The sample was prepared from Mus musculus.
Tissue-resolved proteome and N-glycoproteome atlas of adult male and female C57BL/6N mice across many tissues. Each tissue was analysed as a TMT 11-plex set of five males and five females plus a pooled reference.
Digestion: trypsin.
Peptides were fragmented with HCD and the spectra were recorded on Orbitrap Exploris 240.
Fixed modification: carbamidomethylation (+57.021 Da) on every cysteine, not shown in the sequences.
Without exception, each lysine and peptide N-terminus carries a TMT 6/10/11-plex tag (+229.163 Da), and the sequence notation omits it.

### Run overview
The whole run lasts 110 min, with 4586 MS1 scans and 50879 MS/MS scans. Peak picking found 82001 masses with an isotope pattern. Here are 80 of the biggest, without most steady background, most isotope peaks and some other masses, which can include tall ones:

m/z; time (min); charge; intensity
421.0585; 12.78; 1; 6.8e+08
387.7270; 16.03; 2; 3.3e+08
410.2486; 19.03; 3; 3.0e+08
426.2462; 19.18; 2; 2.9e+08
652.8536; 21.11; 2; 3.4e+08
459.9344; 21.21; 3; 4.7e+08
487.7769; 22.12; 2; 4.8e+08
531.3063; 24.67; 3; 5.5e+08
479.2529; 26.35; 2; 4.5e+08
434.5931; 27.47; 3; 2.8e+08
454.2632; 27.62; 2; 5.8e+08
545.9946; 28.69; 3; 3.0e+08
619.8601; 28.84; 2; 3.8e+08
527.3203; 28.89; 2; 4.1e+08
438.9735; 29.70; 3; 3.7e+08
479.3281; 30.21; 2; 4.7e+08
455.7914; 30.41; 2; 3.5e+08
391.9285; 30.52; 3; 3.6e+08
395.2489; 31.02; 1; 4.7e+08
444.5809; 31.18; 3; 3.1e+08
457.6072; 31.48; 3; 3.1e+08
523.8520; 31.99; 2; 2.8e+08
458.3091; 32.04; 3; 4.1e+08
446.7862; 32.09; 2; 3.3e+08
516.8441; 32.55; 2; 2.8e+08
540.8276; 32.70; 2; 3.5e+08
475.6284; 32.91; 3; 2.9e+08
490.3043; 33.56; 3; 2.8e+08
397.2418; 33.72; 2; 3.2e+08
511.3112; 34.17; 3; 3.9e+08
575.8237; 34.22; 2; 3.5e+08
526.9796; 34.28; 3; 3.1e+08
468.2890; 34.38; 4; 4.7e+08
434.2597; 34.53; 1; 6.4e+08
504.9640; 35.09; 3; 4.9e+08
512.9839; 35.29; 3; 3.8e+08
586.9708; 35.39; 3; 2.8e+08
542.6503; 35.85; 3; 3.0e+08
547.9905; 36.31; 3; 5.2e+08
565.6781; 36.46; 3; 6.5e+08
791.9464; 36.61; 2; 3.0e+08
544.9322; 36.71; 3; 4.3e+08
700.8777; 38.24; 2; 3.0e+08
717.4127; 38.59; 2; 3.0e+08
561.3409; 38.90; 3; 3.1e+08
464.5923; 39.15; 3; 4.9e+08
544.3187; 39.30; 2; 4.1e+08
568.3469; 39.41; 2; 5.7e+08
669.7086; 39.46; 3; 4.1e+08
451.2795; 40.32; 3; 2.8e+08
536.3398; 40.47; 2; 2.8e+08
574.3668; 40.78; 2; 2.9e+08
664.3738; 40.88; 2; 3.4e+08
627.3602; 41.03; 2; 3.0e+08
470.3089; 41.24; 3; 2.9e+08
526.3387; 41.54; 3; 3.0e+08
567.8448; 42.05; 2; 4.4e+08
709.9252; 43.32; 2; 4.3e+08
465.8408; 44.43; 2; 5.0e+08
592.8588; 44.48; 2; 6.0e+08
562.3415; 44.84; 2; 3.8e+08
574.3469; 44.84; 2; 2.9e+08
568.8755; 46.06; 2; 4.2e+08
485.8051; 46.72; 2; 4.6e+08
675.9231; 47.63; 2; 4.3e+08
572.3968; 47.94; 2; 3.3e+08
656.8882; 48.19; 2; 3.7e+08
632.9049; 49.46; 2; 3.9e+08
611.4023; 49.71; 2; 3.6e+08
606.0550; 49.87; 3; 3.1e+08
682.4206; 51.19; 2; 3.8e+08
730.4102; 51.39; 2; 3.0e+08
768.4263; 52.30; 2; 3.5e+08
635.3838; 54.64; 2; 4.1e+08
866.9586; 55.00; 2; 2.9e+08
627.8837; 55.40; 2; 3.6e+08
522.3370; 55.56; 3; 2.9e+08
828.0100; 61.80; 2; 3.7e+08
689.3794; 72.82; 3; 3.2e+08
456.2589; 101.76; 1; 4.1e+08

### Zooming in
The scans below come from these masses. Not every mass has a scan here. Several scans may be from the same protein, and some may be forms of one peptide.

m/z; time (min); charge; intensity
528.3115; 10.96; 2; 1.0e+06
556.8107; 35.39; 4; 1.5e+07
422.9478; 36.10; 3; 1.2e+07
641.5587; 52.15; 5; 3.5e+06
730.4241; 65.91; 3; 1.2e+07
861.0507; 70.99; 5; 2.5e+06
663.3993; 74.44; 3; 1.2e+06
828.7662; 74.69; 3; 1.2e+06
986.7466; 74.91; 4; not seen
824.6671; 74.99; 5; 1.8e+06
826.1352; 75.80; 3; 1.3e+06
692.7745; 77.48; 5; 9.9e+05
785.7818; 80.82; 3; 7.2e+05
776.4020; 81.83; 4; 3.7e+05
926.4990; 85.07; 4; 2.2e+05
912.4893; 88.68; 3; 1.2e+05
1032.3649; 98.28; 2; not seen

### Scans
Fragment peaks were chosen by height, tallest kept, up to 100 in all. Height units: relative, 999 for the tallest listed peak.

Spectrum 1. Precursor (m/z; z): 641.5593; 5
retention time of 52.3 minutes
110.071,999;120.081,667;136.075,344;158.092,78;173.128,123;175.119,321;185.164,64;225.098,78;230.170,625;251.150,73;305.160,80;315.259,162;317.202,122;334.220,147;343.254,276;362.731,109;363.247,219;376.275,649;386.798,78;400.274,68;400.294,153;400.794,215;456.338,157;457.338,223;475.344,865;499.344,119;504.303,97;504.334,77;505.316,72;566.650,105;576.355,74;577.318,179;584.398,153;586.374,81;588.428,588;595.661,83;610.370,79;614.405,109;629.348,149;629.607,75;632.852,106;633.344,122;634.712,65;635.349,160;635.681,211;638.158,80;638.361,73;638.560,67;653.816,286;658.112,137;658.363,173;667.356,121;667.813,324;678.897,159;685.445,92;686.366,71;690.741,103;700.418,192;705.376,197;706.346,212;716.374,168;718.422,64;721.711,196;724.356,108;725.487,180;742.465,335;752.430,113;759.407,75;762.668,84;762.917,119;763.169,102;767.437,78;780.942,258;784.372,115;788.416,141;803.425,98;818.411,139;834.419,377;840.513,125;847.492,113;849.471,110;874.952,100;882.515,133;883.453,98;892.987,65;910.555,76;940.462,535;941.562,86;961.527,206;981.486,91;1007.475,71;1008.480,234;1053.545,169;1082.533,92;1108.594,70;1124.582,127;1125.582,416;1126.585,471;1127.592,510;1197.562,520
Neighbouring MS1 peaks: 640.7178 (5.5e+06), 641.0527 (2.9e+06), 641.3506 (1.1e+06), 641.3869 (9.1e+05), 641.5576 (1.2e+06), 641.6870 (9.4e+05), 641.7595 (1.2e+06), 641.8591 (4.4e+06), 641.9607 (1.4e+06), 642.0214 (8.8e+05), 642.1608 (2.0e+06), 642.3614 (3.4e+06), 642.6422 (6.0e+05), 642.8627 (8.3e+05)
Call: LLQTGVSLYNTSHGFHEEEVKK [98%]
Protein: Ethylmalonyl-CoA decarboxylase (Echdc1, Q9D9V3)
Labelled peaks: 110.07 immonium H, 120.08 immonium F, 376.28 y1, 230.17 intact tag, 136.08 immonium Y, 742.47 b5, 343.25 b1, 780.94 y9^2+, 721.71 y14^3+, 315.26 a1, 678.90 y7^2+, 456.34 b2, 584.40 b3, 629.35 y12^3+, 788.42 y16^3+, 667.36 y13^3+, 752.43 y8^2+, 849.47 y10^2+, 566.65 y10^3+, 685.45 b4, 595.66 y11^3+, 586.37 int(EVK), 638.16 parent-17^5+, 610.37 y6^2+, 910.56 b7-18, 759.41 y15^3+, 638.36 parent-17^5+ isotope, 638.56 parent-17^5+ 2nd isotope, 892.99 y11^2+
Probably mixed in: SPYQEFTDHLVK/3 at m/z 641.35, with 475.34 y2, 577.32 b3, 588.43 y3, 705.38 b4, 725.49 y4, 834.42 b5, 840.51 y5, 941.56 y6, 981.49 b6, 1082.53 b7, 1197.56 b8

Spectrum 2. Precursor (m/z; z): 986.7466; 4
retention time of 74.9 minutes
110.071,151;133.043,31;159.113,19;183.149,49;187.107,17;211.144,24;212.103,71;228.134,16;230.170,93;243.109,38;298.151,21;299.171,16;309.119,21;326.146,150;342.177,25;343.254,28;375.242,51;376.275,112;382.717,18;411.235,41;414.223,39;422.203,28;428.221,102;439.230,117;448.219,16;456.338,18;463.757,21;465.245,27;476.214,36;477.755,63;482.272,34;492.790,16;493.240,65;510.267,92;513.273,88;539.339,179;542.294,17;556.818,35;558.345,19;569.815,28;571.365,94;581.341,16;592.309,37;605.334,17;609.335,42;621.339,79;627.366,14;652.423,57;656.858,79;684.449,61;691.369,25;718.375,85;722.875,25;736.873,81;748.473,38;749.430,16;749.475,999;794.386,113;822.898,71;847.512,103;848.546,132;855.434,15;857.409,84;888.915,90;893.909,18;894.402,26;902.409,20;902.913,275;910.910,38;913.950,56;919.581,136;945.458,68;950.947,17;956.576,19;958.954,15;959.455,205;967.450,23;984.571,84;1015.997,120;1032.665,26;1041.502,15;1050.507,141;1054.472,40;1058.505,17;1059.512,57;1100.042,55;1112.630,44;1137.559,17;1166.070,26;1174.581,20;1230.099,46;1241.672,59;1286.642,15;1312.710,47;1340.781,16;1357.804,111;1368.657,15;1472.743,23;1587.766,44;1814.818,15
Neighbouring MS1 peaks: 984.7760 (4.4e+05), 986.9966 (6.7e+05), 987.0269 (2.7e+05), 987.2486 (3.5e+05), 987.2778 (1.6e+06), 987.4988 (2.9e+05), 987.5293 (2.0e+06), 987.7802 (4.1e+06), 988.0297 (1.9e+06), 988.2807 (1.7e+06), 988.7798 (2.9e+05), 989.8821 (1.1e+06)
Call: GVTACHVALAAYLCGKPDVAVYDGSWSEWFR [90%]
Protein: Thiosulfate sulfurtransferase (Tst, P52196)
Labelled peaks: 110.07 immonium H, 428.22 b6^2+, 230.17 intact tag, 513.27 b8^2+, 718.38 b5, 477.76 b7^2+, 1054.47 y8, 133.04 immonium C(cam), 569.82 b9^2+, 558.35 b4, 605.33 b10^2+, 855.43 b6

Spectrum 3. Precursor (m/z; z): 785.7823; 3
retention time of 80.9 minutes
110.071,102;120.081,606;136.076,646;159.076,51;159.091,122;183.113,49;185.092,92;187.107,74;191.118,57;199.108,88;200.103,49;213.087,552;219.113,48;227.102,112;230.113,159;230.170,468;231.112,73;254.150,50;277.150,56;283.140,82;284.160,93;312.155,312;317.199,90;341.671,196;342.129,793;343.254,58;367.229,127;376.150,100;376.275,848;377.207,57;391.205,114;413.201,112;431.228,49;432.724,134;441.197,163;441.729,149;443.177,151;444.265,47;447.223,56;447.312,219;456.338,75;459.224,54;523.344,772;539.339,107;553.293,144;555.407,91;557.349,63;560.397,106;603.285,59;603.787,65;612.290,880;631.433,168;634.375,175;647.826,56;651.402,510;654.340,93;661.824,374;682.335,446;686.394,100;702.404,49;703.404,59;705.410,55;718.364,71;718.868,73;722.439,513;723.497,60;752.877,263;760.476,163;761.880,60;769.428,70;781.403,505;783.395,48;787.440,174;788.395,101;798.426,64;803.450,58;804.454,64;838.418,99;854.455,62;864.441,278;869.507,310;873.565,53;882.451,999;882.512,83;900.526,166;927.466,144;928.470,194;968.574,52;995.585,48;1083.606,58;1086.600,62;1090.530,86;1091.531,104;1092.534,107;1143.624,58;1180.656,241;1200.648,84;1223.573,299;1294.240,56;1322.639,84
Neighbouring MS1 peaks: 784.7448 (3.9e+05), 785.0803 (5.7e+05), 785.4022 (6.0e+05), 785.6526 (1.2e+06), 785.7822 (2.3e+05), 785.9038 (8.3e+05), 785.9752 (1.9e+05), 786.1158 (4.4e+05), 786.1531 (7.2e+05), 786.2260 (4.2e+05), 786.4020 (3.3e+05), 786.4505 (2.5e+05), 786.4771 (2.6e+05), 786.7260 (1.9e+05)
Call: DVLETLWGGPANLEAIAK [99%]
Protein: Ethylmalonyl-CoA decarboxylase (Echdc1, Q9D9V3)
Labelled peaks: 376.28 y1, 230.17 intact tag, 447.31 y2, 787.44 b5, 631.43 y4, 900.53 b6, 760.48 y5, 159.09 immonium W, 539.34 b3-18, 560.40 y3, 686.39 b4, 317.20 a1, 1200.65 b9, 882.51 b6-18, 769.43 b5-18, 557.35 b3, 1086.60 b7, 1143.62 b8, 873.57 y6, 444.27 b2
Probably mixed in: HGEEVTPEDVLSAAMYPDVFAQFK/4 at m/z 785.40, with 523.34 y2, 553.29 b3, 651.40 y3, 682.34 b4, 722.44 y4, 781.40 b5, 869.51 y5, 882.45 b6, 968.57 y6, 1083.61 y7, 1180.66 y8, 1223.57 b9, 1322.64 b10

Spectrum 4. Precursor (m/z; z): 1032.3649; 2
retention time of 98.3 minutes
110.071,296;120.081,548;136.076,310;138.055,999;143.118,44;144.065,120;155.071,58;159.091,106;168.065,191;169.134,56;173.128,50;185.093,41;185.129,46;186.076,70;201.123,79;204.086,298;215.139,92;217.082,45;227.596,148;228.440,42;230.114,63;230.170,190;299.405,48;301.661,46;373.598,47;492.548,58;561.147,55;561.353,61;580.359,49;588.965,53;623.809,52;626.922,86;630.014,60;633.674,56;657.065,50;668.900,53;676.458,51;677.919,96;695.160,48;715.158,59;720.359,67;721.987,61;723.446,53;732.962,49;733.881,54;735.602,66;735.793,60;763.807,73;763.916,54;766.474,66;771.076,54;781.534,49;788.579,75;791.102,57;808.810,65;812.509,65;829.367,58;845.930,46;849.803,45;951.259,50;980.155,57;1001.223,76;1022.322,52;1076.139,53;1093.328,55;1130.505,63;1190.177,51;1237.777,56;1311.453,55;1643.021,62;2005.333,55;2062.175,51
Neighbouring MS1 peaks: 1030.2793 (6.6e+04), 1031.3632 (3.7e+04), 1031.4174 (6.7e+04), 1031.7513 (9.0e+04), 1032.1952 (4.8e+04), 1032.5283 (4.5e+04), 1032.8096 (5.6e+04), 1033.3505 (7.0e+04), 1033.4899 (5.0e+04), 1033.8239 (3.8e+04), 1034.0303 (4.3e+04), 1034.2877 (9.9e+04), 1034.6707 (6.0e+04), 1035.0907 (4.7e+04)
Call: unknown

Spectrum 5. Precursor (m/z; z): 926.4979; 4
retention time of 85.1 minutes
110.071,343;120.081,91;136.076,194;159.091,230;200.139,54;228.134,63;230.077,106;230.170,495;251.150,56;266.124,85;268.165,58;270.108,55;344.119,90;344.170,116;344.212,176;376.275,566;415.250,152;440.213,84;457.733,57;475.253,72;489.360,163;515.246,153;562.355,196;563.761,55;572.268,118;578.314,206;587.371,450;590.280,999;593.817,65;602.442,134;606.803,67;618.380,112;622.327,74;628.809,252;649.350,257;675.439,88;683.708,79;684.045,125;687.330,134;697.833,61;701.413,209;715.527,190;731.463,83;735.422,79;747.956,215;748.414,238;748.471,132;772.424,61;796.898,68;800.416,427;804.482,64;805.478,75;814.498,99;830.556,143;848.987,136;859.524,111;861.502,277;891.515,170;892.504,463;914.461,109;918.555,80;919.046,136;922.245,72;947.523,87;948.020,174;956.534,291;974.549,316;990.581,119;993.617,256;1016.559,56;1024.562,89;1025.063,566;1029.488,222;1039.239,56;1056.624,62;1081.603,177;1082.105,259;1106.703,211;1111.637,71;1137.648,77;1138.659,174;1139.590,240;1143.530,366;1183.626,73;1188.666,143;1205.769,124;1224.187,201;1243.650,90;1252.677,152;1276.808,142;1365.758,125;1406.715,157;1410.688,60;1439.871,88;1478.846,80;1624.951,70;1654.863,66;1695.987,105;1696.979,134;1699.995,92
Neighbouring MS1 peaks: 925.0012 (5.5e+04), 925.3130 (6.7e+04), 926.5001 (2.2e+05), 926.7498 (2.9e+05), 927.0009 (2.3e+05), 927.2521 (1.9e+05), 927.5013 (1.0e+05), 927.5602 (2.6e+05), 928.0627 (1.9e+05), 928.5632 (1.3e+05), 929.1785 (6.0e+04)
Call: NMDPLNDNIATLLHQSSDKFVSELWK [99%]
Protein: Myosin-9 (Myh9, Q8VDD5)
Labelled peaks: 590.28 b3, 1025.06 y13^2+, 376.28 y1, 230.17 intact tag, 892.50 y11^2+, 800.42 b5, 1143.53 b8, 110.07 immonium H, 956.53 y12^2+, 1082.11 y14^2+ isotope, 159.09 immonium W, 1029.49 b7, 747.96 y8^2+, 1224.19 y17^2+, 562.36 y2, 1081.60 y14^2+, 344.21 b1, 948.02 y12-17^2+, 891.52 y5, 1188.67 y16^2+, 848.99 y10^2+, 1696.98 y10, 687.33 b4, 684.05 y13^3+ isotope, 990.58 y6, 572.27 b3-18, 914.46 b6, 230.08 int(ND), 120.08 immonium F, 344.12 int(NDN), 675.44 y3, 947.52 y12-18^2+, 266.12 int(HQ), 440.21 int(DPLN), 683.71 y13^3+, 1137.65 y7, 805.48 y9^2+, 475.25 b2, 922.25 parent-17^4+, 1654.86 b13, 804.48 y4, 228.13 int(LN), 772.42 a5, 1410.69 b11-18, 251.15 int(LH), 200.14 int(LN-28)

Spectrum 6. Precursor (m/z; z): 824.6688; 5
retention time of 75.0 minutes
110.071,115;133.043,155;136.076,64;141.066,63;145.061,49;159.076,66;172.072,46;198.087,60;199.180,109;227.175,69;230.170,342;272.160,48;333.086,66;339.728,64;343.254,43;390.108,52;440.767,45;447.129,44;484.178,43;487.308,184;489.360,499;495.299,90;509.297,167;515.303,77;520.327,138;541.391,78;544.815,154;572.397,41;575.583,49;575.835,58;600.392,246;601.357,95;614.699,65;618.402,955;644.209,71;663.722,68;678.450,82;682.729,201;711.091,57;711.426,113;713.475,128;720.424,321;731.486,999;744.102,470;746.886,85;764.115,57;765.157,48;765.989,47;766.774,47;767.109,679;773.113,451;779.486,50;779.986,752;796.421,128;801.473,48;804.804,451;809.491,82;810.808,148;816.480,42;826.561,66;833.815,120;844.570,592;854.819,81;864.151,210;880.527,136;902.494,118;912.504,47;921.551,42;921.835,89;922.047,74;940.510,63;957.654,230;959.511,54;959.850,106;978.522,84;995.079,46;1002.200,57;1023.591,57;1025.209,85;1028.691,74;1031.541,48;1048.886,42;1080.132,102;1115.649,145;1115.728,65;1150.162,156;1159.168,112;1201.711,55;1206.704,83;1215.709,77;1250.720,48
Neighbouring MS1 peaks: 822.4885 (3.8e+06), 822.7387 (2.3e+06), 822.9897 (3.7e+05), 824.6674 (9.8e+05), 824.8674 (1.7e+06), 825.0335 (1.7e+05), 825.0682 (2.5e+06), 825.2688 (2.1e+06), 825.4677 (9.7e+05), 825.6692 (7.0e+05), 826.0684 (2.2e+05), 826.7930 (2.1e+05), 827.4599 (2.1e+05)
Call: unknown

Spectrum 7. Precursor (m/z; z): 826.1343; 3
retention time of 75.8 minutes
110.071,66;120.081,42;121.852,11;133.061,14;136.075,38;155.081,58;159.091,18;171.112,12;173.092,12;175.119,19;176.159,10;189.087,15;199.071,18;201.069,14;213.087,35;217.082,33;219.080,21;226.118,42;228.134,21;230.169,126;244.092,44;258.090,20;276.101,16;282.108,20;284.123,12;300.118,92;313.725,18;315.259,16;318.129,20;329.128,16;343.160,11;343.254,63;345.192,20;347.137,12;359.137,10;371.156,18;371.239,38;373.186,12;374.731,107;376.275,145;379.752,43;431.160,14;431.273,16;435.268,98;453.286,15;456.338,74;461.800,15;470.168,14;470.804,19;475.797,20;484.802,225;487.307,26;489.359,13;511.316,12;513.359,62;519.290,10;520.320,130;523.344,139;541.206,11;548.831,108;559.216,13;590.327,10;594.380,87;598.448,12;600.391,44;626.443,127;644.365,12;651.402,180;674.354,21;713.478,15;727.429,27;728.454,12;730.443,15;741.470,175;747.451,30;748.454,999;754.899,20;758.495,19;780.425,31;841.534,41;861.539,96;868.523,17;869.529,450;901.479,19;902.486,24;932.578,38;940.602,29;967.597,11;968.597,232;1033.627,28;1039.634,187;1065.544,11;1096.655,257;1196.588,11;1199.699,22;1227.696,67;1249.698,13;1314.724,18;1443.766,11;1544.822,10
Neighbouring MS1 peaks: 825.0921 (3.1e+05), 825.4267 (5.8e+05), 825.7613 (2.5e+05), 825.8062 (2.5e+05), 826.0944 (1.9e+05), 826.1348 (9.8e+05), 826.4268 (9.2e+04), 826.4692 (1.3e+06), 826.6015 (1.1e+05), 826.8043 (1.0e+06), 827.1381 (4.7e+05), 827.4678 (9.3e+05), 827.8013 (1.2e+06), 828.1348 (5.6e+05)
Call: IIGLDQVAGMSETALPGAFK [99%]
Protein: Myosin-9 (Myh9, Q8VDD5)
Labelled peaks: 748.45 y5, 869.53 b6, 1096.66 b9, 968.60 b7, 1039.63 b8, 651.40 y4, 741.47 b5, 376.28 y1, 523.34 y2, 626.44 b4, 230.17 intact tag, 374.73 y5^2+, 861.54 y6, 300.12 int(SET-18), 594.38 y3, 456.34 b2, 1227.70 b10, 343.25 b1, 513.36 b3, 155.08 int(PG), 244.09 int(DQ), 120.08 immonium F, 226.12 int(PGA), 841.53 a6, 932.58 y7, 217.08 int(SE), 940.60 a7, 1033.63 y8, 1199.70 a10, 219.08 int(MS), 228.13 int(QV), 674.35 y18^3+, 754.90 y13^2+, 318.13 int(SET), 258.09 int(GMS-18), 199.07 int(SE-18), 1314.72 b11, 431.27 y6^2+, 315.26 a1, 276.10 int(GMS), 713.48 a5, 189.09 int(SE-28), 201.07 int(MS-18), 1249.70 y10, 598.45 a4, 173.09 int(TA), 347.14 int(AGMS), 373.19 int(PGAF), 171.11 int(IG), 1443.77 b12, 343.16 int(DQV), 1544.82 b13

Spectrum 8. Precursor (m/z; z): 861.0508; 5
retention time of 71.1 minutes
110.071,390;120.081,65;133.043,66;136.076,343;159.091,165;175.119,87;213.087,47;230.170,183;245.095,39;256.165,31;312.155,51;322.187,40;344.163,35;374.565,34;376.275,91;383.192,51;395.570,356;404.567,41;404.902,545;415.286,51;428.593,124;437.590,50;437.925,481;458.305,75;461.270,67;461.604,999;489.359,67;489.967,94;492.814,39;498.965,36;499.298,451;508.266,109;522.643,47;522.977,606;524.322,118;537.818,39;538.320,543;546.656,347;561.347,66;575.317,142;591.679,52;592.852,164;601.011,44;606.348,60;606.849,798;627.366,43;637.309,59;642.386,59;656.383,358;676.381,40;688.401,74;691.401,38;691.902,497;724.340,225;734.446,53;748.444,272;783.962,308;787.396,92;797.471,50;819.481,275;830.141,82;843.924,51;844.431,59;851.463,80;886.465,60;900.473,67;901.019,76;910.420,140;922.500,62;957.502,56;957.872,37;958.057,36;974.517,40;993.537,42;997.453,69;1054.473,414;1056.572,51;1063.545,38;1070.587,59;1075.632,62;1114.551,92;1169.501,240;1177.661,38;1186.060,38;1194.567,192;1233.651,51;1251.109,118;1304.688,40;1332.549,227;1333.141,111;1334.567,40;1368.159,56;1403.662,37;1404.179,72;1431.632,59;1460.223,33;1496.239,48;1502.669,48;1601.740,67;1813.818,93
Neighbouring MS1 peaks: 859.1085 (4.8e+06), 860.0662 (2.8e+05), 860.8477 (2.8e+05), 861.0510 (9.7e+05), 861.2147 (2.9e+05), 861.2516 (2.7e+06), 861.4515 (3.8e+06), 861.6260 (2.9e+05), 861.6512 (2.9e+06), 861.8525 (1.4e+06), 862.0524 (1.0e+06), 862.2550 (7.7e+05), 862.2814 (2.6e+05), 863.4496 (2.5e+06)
Relative to scan 2, the neutral mass is about 357.26 Da heavier. Recurring here: scan 2's y8. Shifted by that mass, divided by the ion's charge: that scan's b5 to 1075.63 (b6 here), b6^2+ to 606.85 (b7^2+ here), b7^2+ to 656.38 (b8^2+ here), b8^2+ to 691.90 (b9^2+ here), b9^2+ to 748.44 (b10^2+ here).
Call: KGVTACHVALAAYLCGKPDVAVYDGSWSEWFR [99%]
Protein: Thiosulfate sulfurtransferase (Tst, P52196)
Labelled peaks: 461.60 b9^3+, 606.85 b7^2+, 522.98 b11^3+, 404.90 b7^3+, 538.32 b6^2+, 691.90 b9^2+, 437.93 b8^3+, 499.30 b10^3+, 1054.47 y8, 110.07 immonium H, 656.38 b8^2+, 546.66 b12^3+, 136.08 immonium Y, 783.96 b11^2+, 819.48 b12^2+, 748.44 b10^2+, 1169.50 y9, 724.34 y5, 1194.57 y18^2+, 230.17 intact tag, 159.09 immonium W, 575.32 int(CGK), 910.42 y6, 1251.11 y19^2+, 508.27 y3, 1813.82 y15, 1114.55 y17^2+, 175.12 y1, 830.14 b17^3+, 901.02 b13^2+, 458.31 b5^2+, 688.40 int(LCGK), 997.45 y7, 1601.74 y13, 133.04 immonium C(cam), 120.08 immonium F, 1075.63 b6, 637.31 y4, 1431.63 y11, 1368.16 y21^2+, 383.19 int(PDVA), 312.16 int(PDV), 415.29 int(GK), 1502.67 y12, 213.09 int(PD), 601.01 b13^3+, 627.37 int(GKPD), 322.19 y2, 1186.06 y18-17^2+, 1460.22 y23^2+, 256.17 int(ALA)

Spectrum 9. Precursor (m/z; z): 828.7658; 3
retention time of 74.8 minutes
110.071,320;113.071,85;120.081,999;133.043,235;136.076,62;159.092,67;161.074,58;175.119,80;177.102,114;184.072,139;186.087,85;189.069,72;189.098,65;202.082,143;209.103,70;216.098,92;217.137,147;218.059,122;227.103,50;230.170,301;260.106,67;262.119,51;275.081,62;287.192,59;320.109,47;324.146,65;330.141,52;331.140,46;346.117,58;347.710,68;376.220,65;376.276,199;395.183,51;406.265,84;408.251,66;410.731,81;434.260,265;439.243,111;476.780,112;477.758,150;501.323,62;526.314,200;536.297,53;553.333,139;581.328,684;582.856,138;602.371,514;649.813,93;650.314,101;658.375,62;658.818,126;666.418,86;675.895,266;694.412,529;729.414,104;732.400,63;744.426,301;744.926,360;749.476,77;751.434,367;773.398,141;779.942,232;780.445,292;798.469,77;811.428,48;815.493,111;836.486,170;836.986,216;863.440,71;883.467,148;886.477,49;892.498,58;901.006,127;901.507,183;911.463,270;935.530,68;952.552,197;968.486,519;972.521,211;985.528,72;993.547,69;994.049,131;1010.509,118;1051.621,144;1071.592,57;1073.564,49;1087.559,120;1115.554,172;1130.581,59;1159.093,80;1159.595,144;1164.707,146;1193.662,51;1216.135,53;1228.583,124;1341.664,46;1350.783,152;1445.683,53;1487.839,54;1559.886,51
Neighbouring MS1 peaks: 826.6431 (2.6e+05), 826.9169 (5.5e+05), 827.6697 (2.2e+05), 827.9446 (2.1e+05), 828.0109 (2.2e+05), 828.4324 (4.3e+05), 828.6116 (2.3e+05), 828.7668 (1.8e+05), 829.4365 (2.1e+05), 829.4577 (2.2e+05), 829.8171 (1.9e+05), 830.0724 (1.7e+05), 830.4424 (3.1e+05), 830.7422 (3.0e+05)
Call: ALSTPESGVALSMFMQNTLTR via the M+1 peak [95%]
Protein: Ethylmalonyl-CoA decarboxylase (Echdc1, Q9D9V3)
Labelled peaks: 120.08 immonium F, 602.37 b4, 230.17 intact tag, 972.52 b8, 1228.58 y10, 1010.51 y8, 175.12 y1, 863.44 y7, 732.40 y6, 501.32 b3, 1071.59 b9, 1341.66 y11

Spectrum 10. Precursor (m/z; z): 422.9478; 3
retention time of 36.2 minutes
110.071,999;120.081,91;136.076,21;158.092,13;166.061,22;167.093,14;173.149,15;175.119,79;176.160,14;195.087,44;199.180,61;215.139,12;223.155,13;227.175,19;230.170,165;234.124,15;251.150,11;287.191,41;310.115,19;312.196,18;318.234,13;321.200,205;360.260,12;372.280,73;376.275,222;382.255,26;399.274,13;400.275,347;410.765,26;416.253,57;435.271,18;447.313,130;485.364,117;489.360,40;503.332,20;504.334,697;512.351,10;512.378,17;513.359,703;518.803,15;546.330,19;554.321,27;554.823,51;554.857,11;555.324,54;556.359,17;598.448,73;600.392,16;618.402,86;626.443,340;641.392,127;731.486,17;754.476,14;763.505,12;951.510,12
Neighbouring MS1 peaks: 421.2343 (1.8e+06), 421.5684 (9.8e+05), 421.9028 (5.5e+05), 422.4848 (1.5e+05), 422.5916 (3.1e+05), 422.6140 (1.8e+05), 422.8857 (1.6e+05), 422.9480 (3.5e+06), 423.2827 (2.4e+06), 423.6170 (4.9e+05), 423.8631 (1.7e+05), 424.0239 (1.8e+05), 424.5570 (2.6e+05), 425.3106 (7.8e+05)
Call: GLIIHGAK [99%]
Protein: Ethylmalonyl-CoA decarboxylase (Echdc1, Q9D9V3)
Labelled peaks: 110.07 immonium H, 513.36 b3, 504.33 y3, 400.28 b2, 626.44 b4, 376.28 y1, 321.20 y4^2+, 230.17 intact tag, 447.31 y2, 641.39 y4, 485.36 a3, 372.28 a2, 598.45 a4, 199.18 int(LI-28), 195.09 int(HG), 287.19 b1, 382.26 b5^2+, 410.77 b6^2+, 227.18 int(LI), 754.48 y5, 167.09 int(HG-28), 223.16 int(IH-28), 763.51 b5, 251.15 int(IH)

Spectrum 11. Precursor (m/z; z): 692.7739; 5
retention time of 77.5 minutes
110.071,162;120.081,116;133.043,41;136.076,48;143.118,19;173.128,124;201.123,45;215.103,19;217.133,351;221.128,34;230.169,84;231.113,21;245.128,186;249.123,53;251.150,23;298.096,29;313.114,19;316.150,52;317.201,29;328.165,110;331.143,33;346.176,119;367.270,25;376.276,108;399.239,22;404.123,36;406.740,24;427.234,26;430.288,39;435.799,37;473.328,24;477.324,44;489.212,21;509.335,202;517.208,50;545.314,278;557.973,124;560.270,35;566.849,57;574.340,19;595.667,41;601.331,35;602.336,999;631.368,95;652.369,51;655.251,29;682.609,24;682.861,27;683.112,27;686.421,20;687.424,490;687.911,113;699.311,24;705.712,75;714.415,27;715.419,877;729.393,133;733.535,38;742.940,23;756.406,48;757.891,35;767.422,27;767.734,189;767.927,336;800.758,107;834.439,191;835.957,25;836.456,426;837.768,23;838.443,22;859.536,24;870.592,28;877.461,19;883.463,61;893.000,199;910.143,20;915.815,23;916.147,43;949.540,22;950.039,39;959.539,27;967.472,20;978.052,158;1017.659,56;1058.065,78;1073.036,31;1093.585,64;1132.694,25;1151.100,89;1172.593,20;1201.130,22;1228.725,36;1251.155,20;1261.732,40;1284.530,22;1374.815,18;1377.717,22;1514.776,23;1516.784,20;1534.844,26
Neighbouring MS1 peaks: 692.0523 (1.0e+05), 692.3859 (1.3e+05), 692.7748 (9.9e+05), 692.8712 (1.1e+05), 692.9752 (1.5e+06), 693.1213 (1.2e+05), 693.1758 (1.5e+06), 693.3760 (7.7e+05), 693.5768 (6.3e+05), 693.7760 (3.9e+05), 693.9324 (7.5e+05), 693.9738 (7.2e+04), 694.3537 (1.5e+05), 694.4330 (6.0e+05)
Call: SLDGIPFTVDACGLIHCIEDFHKK [99%]
Protein: Lipoma-preferred partner homolog (Lpp, Q8BFW7)
Labelled peaks: 602.34 b4, 715.42 b5, 687.42 a5, 836.46 y9^2+, 217.13 int(PF-28), 767.93 y8^2+, 545.31 b3, 509.34 y4^2+, 893.00 y10^2+, 834.44 y17^3+, 767.73 y15^3+, 245.13 int(PF), 110.07 immonium H, 978.05 y12^2+, 729.39 y14^3+, 173.13 int(TV-28), 557.97 y9^3+, 346.18 int(PFT), 120.08 immonium F, 687.91 y7^2+, 328.17 int(PFT-18), 376.28 y1, 800.76 y16^3+, 631.37 y6^2+, 1151.10 y15^2+, 230.17 intact tag, 1058.07 y13^2+, 705.71 y13^3+, 1093.59 y14^2+, 883.46 y18^3+, 566.85 y5^2+, 1017.66 y4, 249.12 int(FT), 316.15 int(TVD), 652.37 y12^3+, 201.12 int(TV), 916.15 y19^3+ isotope, 133.04 immonium C(cam), 595.67 y10^3+, 1261.73 y6, 430.29 b2, 950.04 y11^2+ isotope, 733.54 y2, 435.80 y3^2+, 404.12 int(DACG), 560.27 int(PFTVD), 221.13 int(FT-28), 331.14 int(CGL), 317.20 b1, 298.10 int(HC), 870.59 y3, 959.54 b7, 1534.84 y8, 367.27 y2^2+, 1132.69 y5, 915.82 y19^3+, 251.15 int(IH), 949.54 y11^2+, 231.11 int(FT-18), 1251.16 y17^2+, 215.10 int(VD), 574.34 a4, 1374.82 y7

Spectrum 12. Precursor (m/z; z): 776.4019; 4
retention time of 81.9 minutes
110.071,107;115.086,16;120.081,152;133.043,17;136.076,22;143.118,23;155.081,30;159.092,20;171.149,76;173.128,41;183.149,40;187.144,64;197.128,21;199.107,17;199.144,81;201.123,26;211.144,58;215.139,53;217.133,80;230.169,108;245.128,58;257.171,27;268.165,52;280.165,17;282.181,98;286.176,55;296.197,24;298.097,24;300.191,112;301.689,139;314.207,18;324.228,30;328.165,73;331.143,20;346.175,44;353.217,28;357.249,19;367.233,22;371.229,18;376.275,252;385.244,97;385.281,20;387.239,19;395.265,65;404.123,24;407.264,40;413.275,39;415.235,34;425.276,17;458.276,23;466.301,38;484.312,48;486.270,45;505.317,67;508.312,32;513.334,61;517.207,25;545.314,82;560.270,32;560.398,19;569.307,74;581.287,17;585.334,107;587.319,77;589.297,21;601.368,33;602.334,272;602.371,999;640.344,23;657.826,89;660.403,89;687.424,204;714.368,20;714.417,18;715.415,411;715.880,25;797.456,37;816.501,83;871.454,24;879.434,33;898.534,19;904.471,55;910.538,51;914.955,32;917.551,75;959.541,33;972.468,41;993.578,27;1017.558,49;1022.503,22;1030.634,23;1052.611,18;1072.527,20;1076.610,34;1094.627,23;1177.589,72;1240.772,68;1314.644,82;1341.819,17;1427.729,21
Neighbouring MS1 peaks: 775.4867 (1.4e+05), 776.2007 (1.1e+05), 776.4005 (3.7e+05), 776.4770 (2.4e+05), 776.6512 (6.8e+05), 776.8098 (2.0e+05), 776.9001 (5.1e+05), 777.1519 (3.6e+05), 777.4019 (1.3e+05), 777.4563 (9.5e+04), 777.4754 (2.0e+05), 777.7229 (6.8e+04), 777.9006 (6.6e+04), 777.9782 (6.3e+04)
Against scan 11, this peptide measures about 357.25 Da lighter. Recurring here: scan 11's b3, b4, b5, b7 and y1. Shifted by that mass, divided by the ion's charge: scan 11's y3 to 513.33 (y2 here), y3^2+ to 257.17 (y2^2+ here), y4 to 660.40 (y3 here), y6 to 904.47 (y5 here), y7 to 1017.56 (y6 here).
Call: SLDGIPFTVDACGLIHCIEDFHK [99%]
Protein: Lipoma-preferred partner homolog (Lpp, Q8BFW7)
Labelled peaks: 715.42 b5, 602.33 b4, 376.28 y1, 687.42 a5, 120.08 immonium F, 230.17 intact tag, 110.07 immonium H, 657.83 y8^2+, 660.40 y3, 1314.64 y8, 545.31 b3, 328.17 int(PFT-18), 1177.59 y7, 513.33 y2, 904.47 y5, 268.17 int(GIP), 1017.56 y6, 346.18 int(PFT), 972.47 y14^2+, 415.24 int(GIPF), 879.43 y12^2+, 959.54 b7, 560.27 int(PFTVD), 914.96 y13^2+, 257.17 y2^2+, 404.12 int(DACG), 1427.73 y9, 589.30 y7^2+, 714.37 y9^2+, 331.14 int(CGL), 1072.53 y16^2+, 133.04 immonium C(cam)

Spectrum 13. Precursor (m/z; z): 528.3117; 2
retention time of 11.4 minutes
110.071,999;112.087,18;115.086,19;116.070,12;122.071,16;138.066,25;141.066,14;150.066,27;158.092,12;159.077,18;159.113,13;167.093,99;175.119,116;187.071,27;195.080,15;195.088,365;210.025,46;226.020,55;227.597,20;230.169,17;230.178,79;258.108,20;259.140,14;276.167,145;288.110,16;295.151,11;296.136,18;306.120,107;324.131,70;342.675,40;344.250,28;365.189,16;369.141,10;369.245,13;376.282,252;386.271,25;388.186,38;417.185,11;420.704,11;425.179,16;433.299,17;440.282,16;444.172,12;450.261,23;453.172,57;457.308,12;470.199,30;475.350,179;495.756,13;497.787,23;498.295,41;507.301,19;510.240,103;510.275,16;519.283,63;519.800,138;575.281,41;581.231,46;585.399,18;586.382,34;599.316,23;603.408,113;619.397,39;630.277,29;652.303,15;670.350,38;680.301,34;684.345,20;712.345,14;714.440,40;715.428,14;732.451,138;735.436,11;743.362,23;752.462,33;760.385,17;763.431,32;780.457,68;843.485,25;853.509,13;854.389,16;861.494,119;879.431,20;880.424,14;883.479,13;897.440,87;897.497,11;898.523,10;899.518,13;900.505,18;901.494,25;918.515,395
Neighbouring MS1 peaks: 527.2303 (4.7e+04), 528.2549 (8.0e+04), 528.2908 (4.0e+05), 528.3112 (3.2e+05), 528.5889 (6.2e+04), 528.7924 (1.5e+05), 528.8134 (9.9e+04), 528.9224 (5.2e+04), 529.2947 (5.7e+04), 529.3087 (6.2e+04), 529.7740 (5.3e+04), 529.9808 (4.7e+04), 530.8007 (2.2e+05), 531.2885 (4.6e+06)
Call: RAPPETR [90%]
Protein: Thiosulfate sulfurtransferase (Tst, P52196)
Labelled peaks: 276.17 y2, 519.80 parent-17^2+, 175.12 y1, 780.46 b5, 388.19 y3-17, 670.35 y6, 752.46 a5, 763.43 b5-17, 386.27 b1, 599.32 y5, 112.09 immonium R-17, 230.17 intact tag, 440.28 b2-17, 259.14 y2-17, 457.31 b2, 158.09 y1-17

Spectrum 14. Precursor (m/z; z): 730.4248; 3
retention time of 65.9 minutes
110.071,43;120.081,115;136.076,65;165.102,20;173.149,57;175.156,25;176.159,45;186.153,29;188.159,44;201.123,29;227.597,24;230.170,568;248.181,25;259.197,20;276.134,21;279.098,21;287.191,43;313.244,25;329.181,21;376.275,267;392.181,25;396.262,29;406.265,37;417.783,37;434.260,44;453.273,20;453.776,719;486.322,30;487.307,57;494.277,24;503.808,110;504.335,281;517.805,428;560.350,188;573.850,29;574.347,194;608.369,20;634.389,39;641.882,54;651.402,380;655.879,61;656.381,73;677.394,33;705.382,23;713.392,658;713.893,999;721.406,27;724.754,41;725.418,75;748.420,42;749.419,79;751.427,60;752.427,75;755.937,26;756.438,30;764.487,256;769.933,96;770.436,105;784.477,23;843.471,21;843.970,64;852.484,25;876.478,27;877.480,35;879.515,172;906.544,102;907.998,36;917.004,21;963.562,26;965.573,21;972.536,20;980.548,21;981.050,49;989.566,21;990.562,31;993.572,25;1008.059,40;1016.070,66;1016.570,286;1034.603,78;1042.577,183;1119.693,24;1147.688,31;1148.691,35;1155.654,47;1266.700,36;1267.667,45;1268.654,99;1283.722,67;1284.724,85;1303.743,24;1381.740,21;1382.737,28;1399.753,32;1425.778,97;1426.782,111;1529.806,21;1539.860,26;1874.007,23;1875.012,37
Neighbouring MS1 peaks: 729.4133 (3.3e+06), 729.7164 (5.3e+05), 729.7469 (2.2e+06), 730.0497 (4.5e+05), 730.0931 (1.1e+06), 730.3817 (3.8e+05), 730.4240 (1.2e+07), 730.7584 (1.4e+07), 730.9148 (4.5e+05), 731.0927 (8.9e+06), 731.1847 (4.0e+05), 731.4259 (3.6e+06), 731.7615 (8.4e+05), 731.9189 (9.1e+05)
Call: GFKDQIYDIFQK [99%]
Protein: Eukaryotic initiation factor 4A-I (Eif4a1, P60843)
Labelled peaks: 713.89 b8^2+ isotope, 453.78 b4^2+, 713.39 b8^2+, 230.17 intact tag, 517.81 b5^2+, 651.40 y3, 504.34 y2, 376.28 y1, 764.49 y4, 574.35 b6^2+, 1042.58 y6, 879.52 y5, 120.08 immonium F, 1426.78 b8 isotope, 770.44 b9^2+ isotope, 906.54 b4, 1425.78 b8, 769.93 b9^2+, 1284.72 y8 isotope, 1034.60 b5, 656.38 b7^2+ isotope, 1283.72 y8, 136.08 immonium Y, 655.88 b7^2+, 487.31 y2-17, 1155.65 y7, 434.26 b2, 287.19 b1, 748.42 int(FKDQ), 724.75 parent-17^3+, 406.27 a2, 1266.70 y8-17, 1148.69 b6 isotope, 1147.69 b6, 486.32 y2-18, 396.26 b3^2+, 392.18 int(IYD), 1119.69 a6, 279.10 int(YD), 843.47 b10^2+, 276.13 int(FQ), 259.20 a1

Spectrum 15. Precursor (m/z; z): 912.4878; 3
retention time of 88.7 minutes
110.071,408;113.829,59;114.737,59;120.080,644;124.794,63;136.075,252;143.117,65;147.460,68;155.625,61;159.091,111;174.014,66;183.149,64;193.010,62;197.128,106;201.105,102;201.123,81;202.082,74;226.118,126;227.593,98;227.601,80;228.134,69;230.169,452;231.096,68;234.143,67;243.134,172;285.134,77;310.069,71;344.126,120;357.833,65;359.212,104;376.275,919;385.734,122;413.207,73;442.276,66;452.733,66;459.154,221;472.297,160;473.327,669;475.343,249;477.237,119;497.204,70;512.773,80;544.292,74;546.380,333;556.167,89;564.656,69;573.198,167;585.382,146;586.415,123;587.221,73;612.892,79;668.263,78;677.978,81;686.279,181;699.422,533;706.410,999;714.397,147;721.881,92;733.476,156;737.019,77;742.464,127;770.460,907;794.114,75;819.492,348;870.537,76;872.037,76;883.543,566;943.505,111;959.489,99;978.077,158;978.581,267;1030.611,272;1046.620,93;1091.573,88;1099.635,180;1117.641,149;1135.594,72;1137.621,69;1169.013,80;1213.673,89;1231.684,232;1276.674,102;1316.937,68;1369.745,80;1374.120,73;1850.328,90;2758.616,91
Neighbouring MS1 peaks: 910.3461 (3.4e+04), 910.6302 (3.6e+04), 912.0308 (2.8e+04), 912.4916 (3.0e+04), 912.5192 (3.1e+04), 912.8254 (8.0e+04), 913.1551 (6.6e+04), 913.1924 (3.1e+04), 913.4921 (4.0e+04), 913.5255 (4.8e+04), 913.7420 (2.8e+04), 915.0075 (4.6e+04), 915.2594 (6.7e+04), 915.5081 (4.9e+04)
Call: ELLNALFSNPMDDNLICAVK [99%]
Protein: Polyadenylate-binding protein-interacting protein 1 (Paip1, Q8VE62)
Labelled peaks: 706.41 y4, 376.28 y1, 770.46 b5, 120.08 immonium F, 883.54 b6, 699.42 b4, 230.17 intact tag, 819.49 y5, 546.38 y3, 1030.61 b7, 475.34 y2, 1231.68 b9, 459.15 int(PMDD), 686.28 int(PMDDNL), 1099.64 b8-18, 573.20 int(PMDDN), 472.30 b2, 1117.64 b8, 585.38 b3, 742.46 a5, 344.13 int(PMD), 359.21 b1, 1276.67 y9, 1046.62 y7, 1213.67 b9-18, 202.08 int(SN), 228.13 int(LN)

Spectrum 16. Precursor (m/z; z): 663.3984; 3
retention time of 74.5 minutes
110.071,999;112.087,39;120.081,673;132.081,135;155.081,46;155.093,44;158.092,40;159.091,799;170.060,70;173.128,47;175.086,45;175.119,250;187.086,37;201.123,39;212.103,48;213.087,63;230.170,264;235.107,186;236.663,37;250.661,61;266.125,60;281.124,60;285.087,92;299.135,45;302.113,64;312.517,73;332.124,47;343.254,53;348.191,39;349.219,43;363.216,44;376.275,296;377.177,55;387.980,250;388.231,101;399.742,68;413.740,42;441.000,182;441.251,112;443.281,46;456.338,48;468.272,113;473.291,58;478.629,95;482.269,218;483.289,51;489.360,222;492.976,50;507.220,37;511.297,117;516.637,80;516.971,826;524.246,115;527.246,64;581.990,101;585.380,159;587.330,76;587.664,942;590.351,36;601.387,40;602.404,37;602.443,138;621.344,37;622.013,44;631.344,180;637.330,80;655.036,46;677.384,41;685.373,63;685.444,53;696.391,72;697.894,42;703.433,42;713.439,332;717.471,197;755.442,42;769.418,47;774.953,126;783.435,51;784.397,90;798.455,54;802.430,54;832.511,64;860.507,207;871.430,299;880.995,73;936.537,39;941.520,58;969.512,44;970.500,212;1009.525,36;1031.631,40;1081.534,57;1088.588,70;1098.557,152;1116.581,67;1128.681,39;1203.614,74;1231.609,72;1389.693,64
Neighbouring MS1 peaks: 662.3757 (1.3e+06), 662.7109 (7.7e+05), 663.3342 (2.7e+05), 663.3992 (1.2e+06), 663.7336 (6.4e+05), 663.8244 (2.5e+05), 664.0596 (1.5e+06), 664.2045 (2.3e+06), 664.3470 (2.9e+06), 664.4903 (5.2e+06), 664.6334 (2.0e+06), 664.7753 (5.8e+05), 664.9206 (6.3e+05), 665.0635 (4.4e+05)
Call: ILEQFPGGSIDLLK [99%]
Protein: Ethylmalonyl-CoA decarboxylase (Echdc1, Q9D9V3)
Labelled peaks: 120.08 immonium F, 713.44 b4, 376.28 y1, 230.17 intact tag, 489.36 y2, 860.51 b5, 717.47 y4, 585.38 b3, 602.44 y3, 832.51 a5, 685.44 a4, 343.25 b1, 456.34 b2, 1031.63 y8, 1128.68 y9

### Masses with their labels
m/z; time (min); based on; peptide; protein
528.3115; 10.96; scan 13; RAPPETR; Tst
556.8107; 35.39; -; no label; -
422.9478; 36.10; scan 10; GLIIHGAK; Echdc1
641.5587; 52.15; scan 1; LLQTGVSLYNTSHGFHEEEVKK; Echdc1
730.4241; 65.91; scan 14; GFKDQIYDIFQK; Eif4a1
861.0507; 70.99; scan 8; KGVTACHVALAAYLCGKPDVAVYDGSWSEWFR; Tst
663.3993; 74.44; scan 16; ILEQFPGGSIDLLK; Echdc1
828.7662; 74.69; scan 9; ALSTPESGVALSMFMQNTLTR via the M+1 peak; Echdc1
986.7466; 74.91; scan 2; GVTACHVALAAYLCGKPDVAVYDGSWSEWFR; Tst
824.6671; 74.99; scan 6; no label; -
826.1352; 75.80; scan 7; IIGLDQVAGMSETALPGAFK; Myh9
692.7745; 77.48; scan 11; SLDGIPFTVDACGLIHCIEDFHKK; Lpp
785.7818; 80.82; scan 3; DVLETLWGGPANLEAIAK; Echdc1
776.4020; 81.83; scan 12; SLDGIPFTVDACGLIHCIEDFHK; Lpp
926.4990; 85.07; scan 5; NMDPLNDNIATLLHQSSDKFVSELWK; Myh9
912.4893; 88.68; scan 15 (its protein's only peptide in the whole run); ELLNALFSNPMDDNLICAVK; Paip1 (rests on one peptide)
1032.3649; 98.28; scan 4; no label; -

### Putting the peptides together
- Scans 1, 3, 9, 10 and 16: 5 peptides of Ethylmalonyl-CoA decarboxylase (Echdc1, Q9D9V3). These scans cover residues 39-74, 116-123, 137-157 and 299-316 of its 322 residues.
- Scans 2, 8 and 13: 3 peptides of Thiosulfate sulfurtransferase (Tst, P52196). These scans cover residues 250-288 of its 297 residues.
- Scans 5 and 7: 2 peptides of Myosin-9 (Myh9, Q8VDD5). These scans cover residues 588-613 and 618-637 of its 1960 residues.
- Scans 11 and 12: 2 peptides of Lipoma-preferred partner homolog (Lpp, Q8BFW7). These scans cover residues 509-532 of its 613 residues.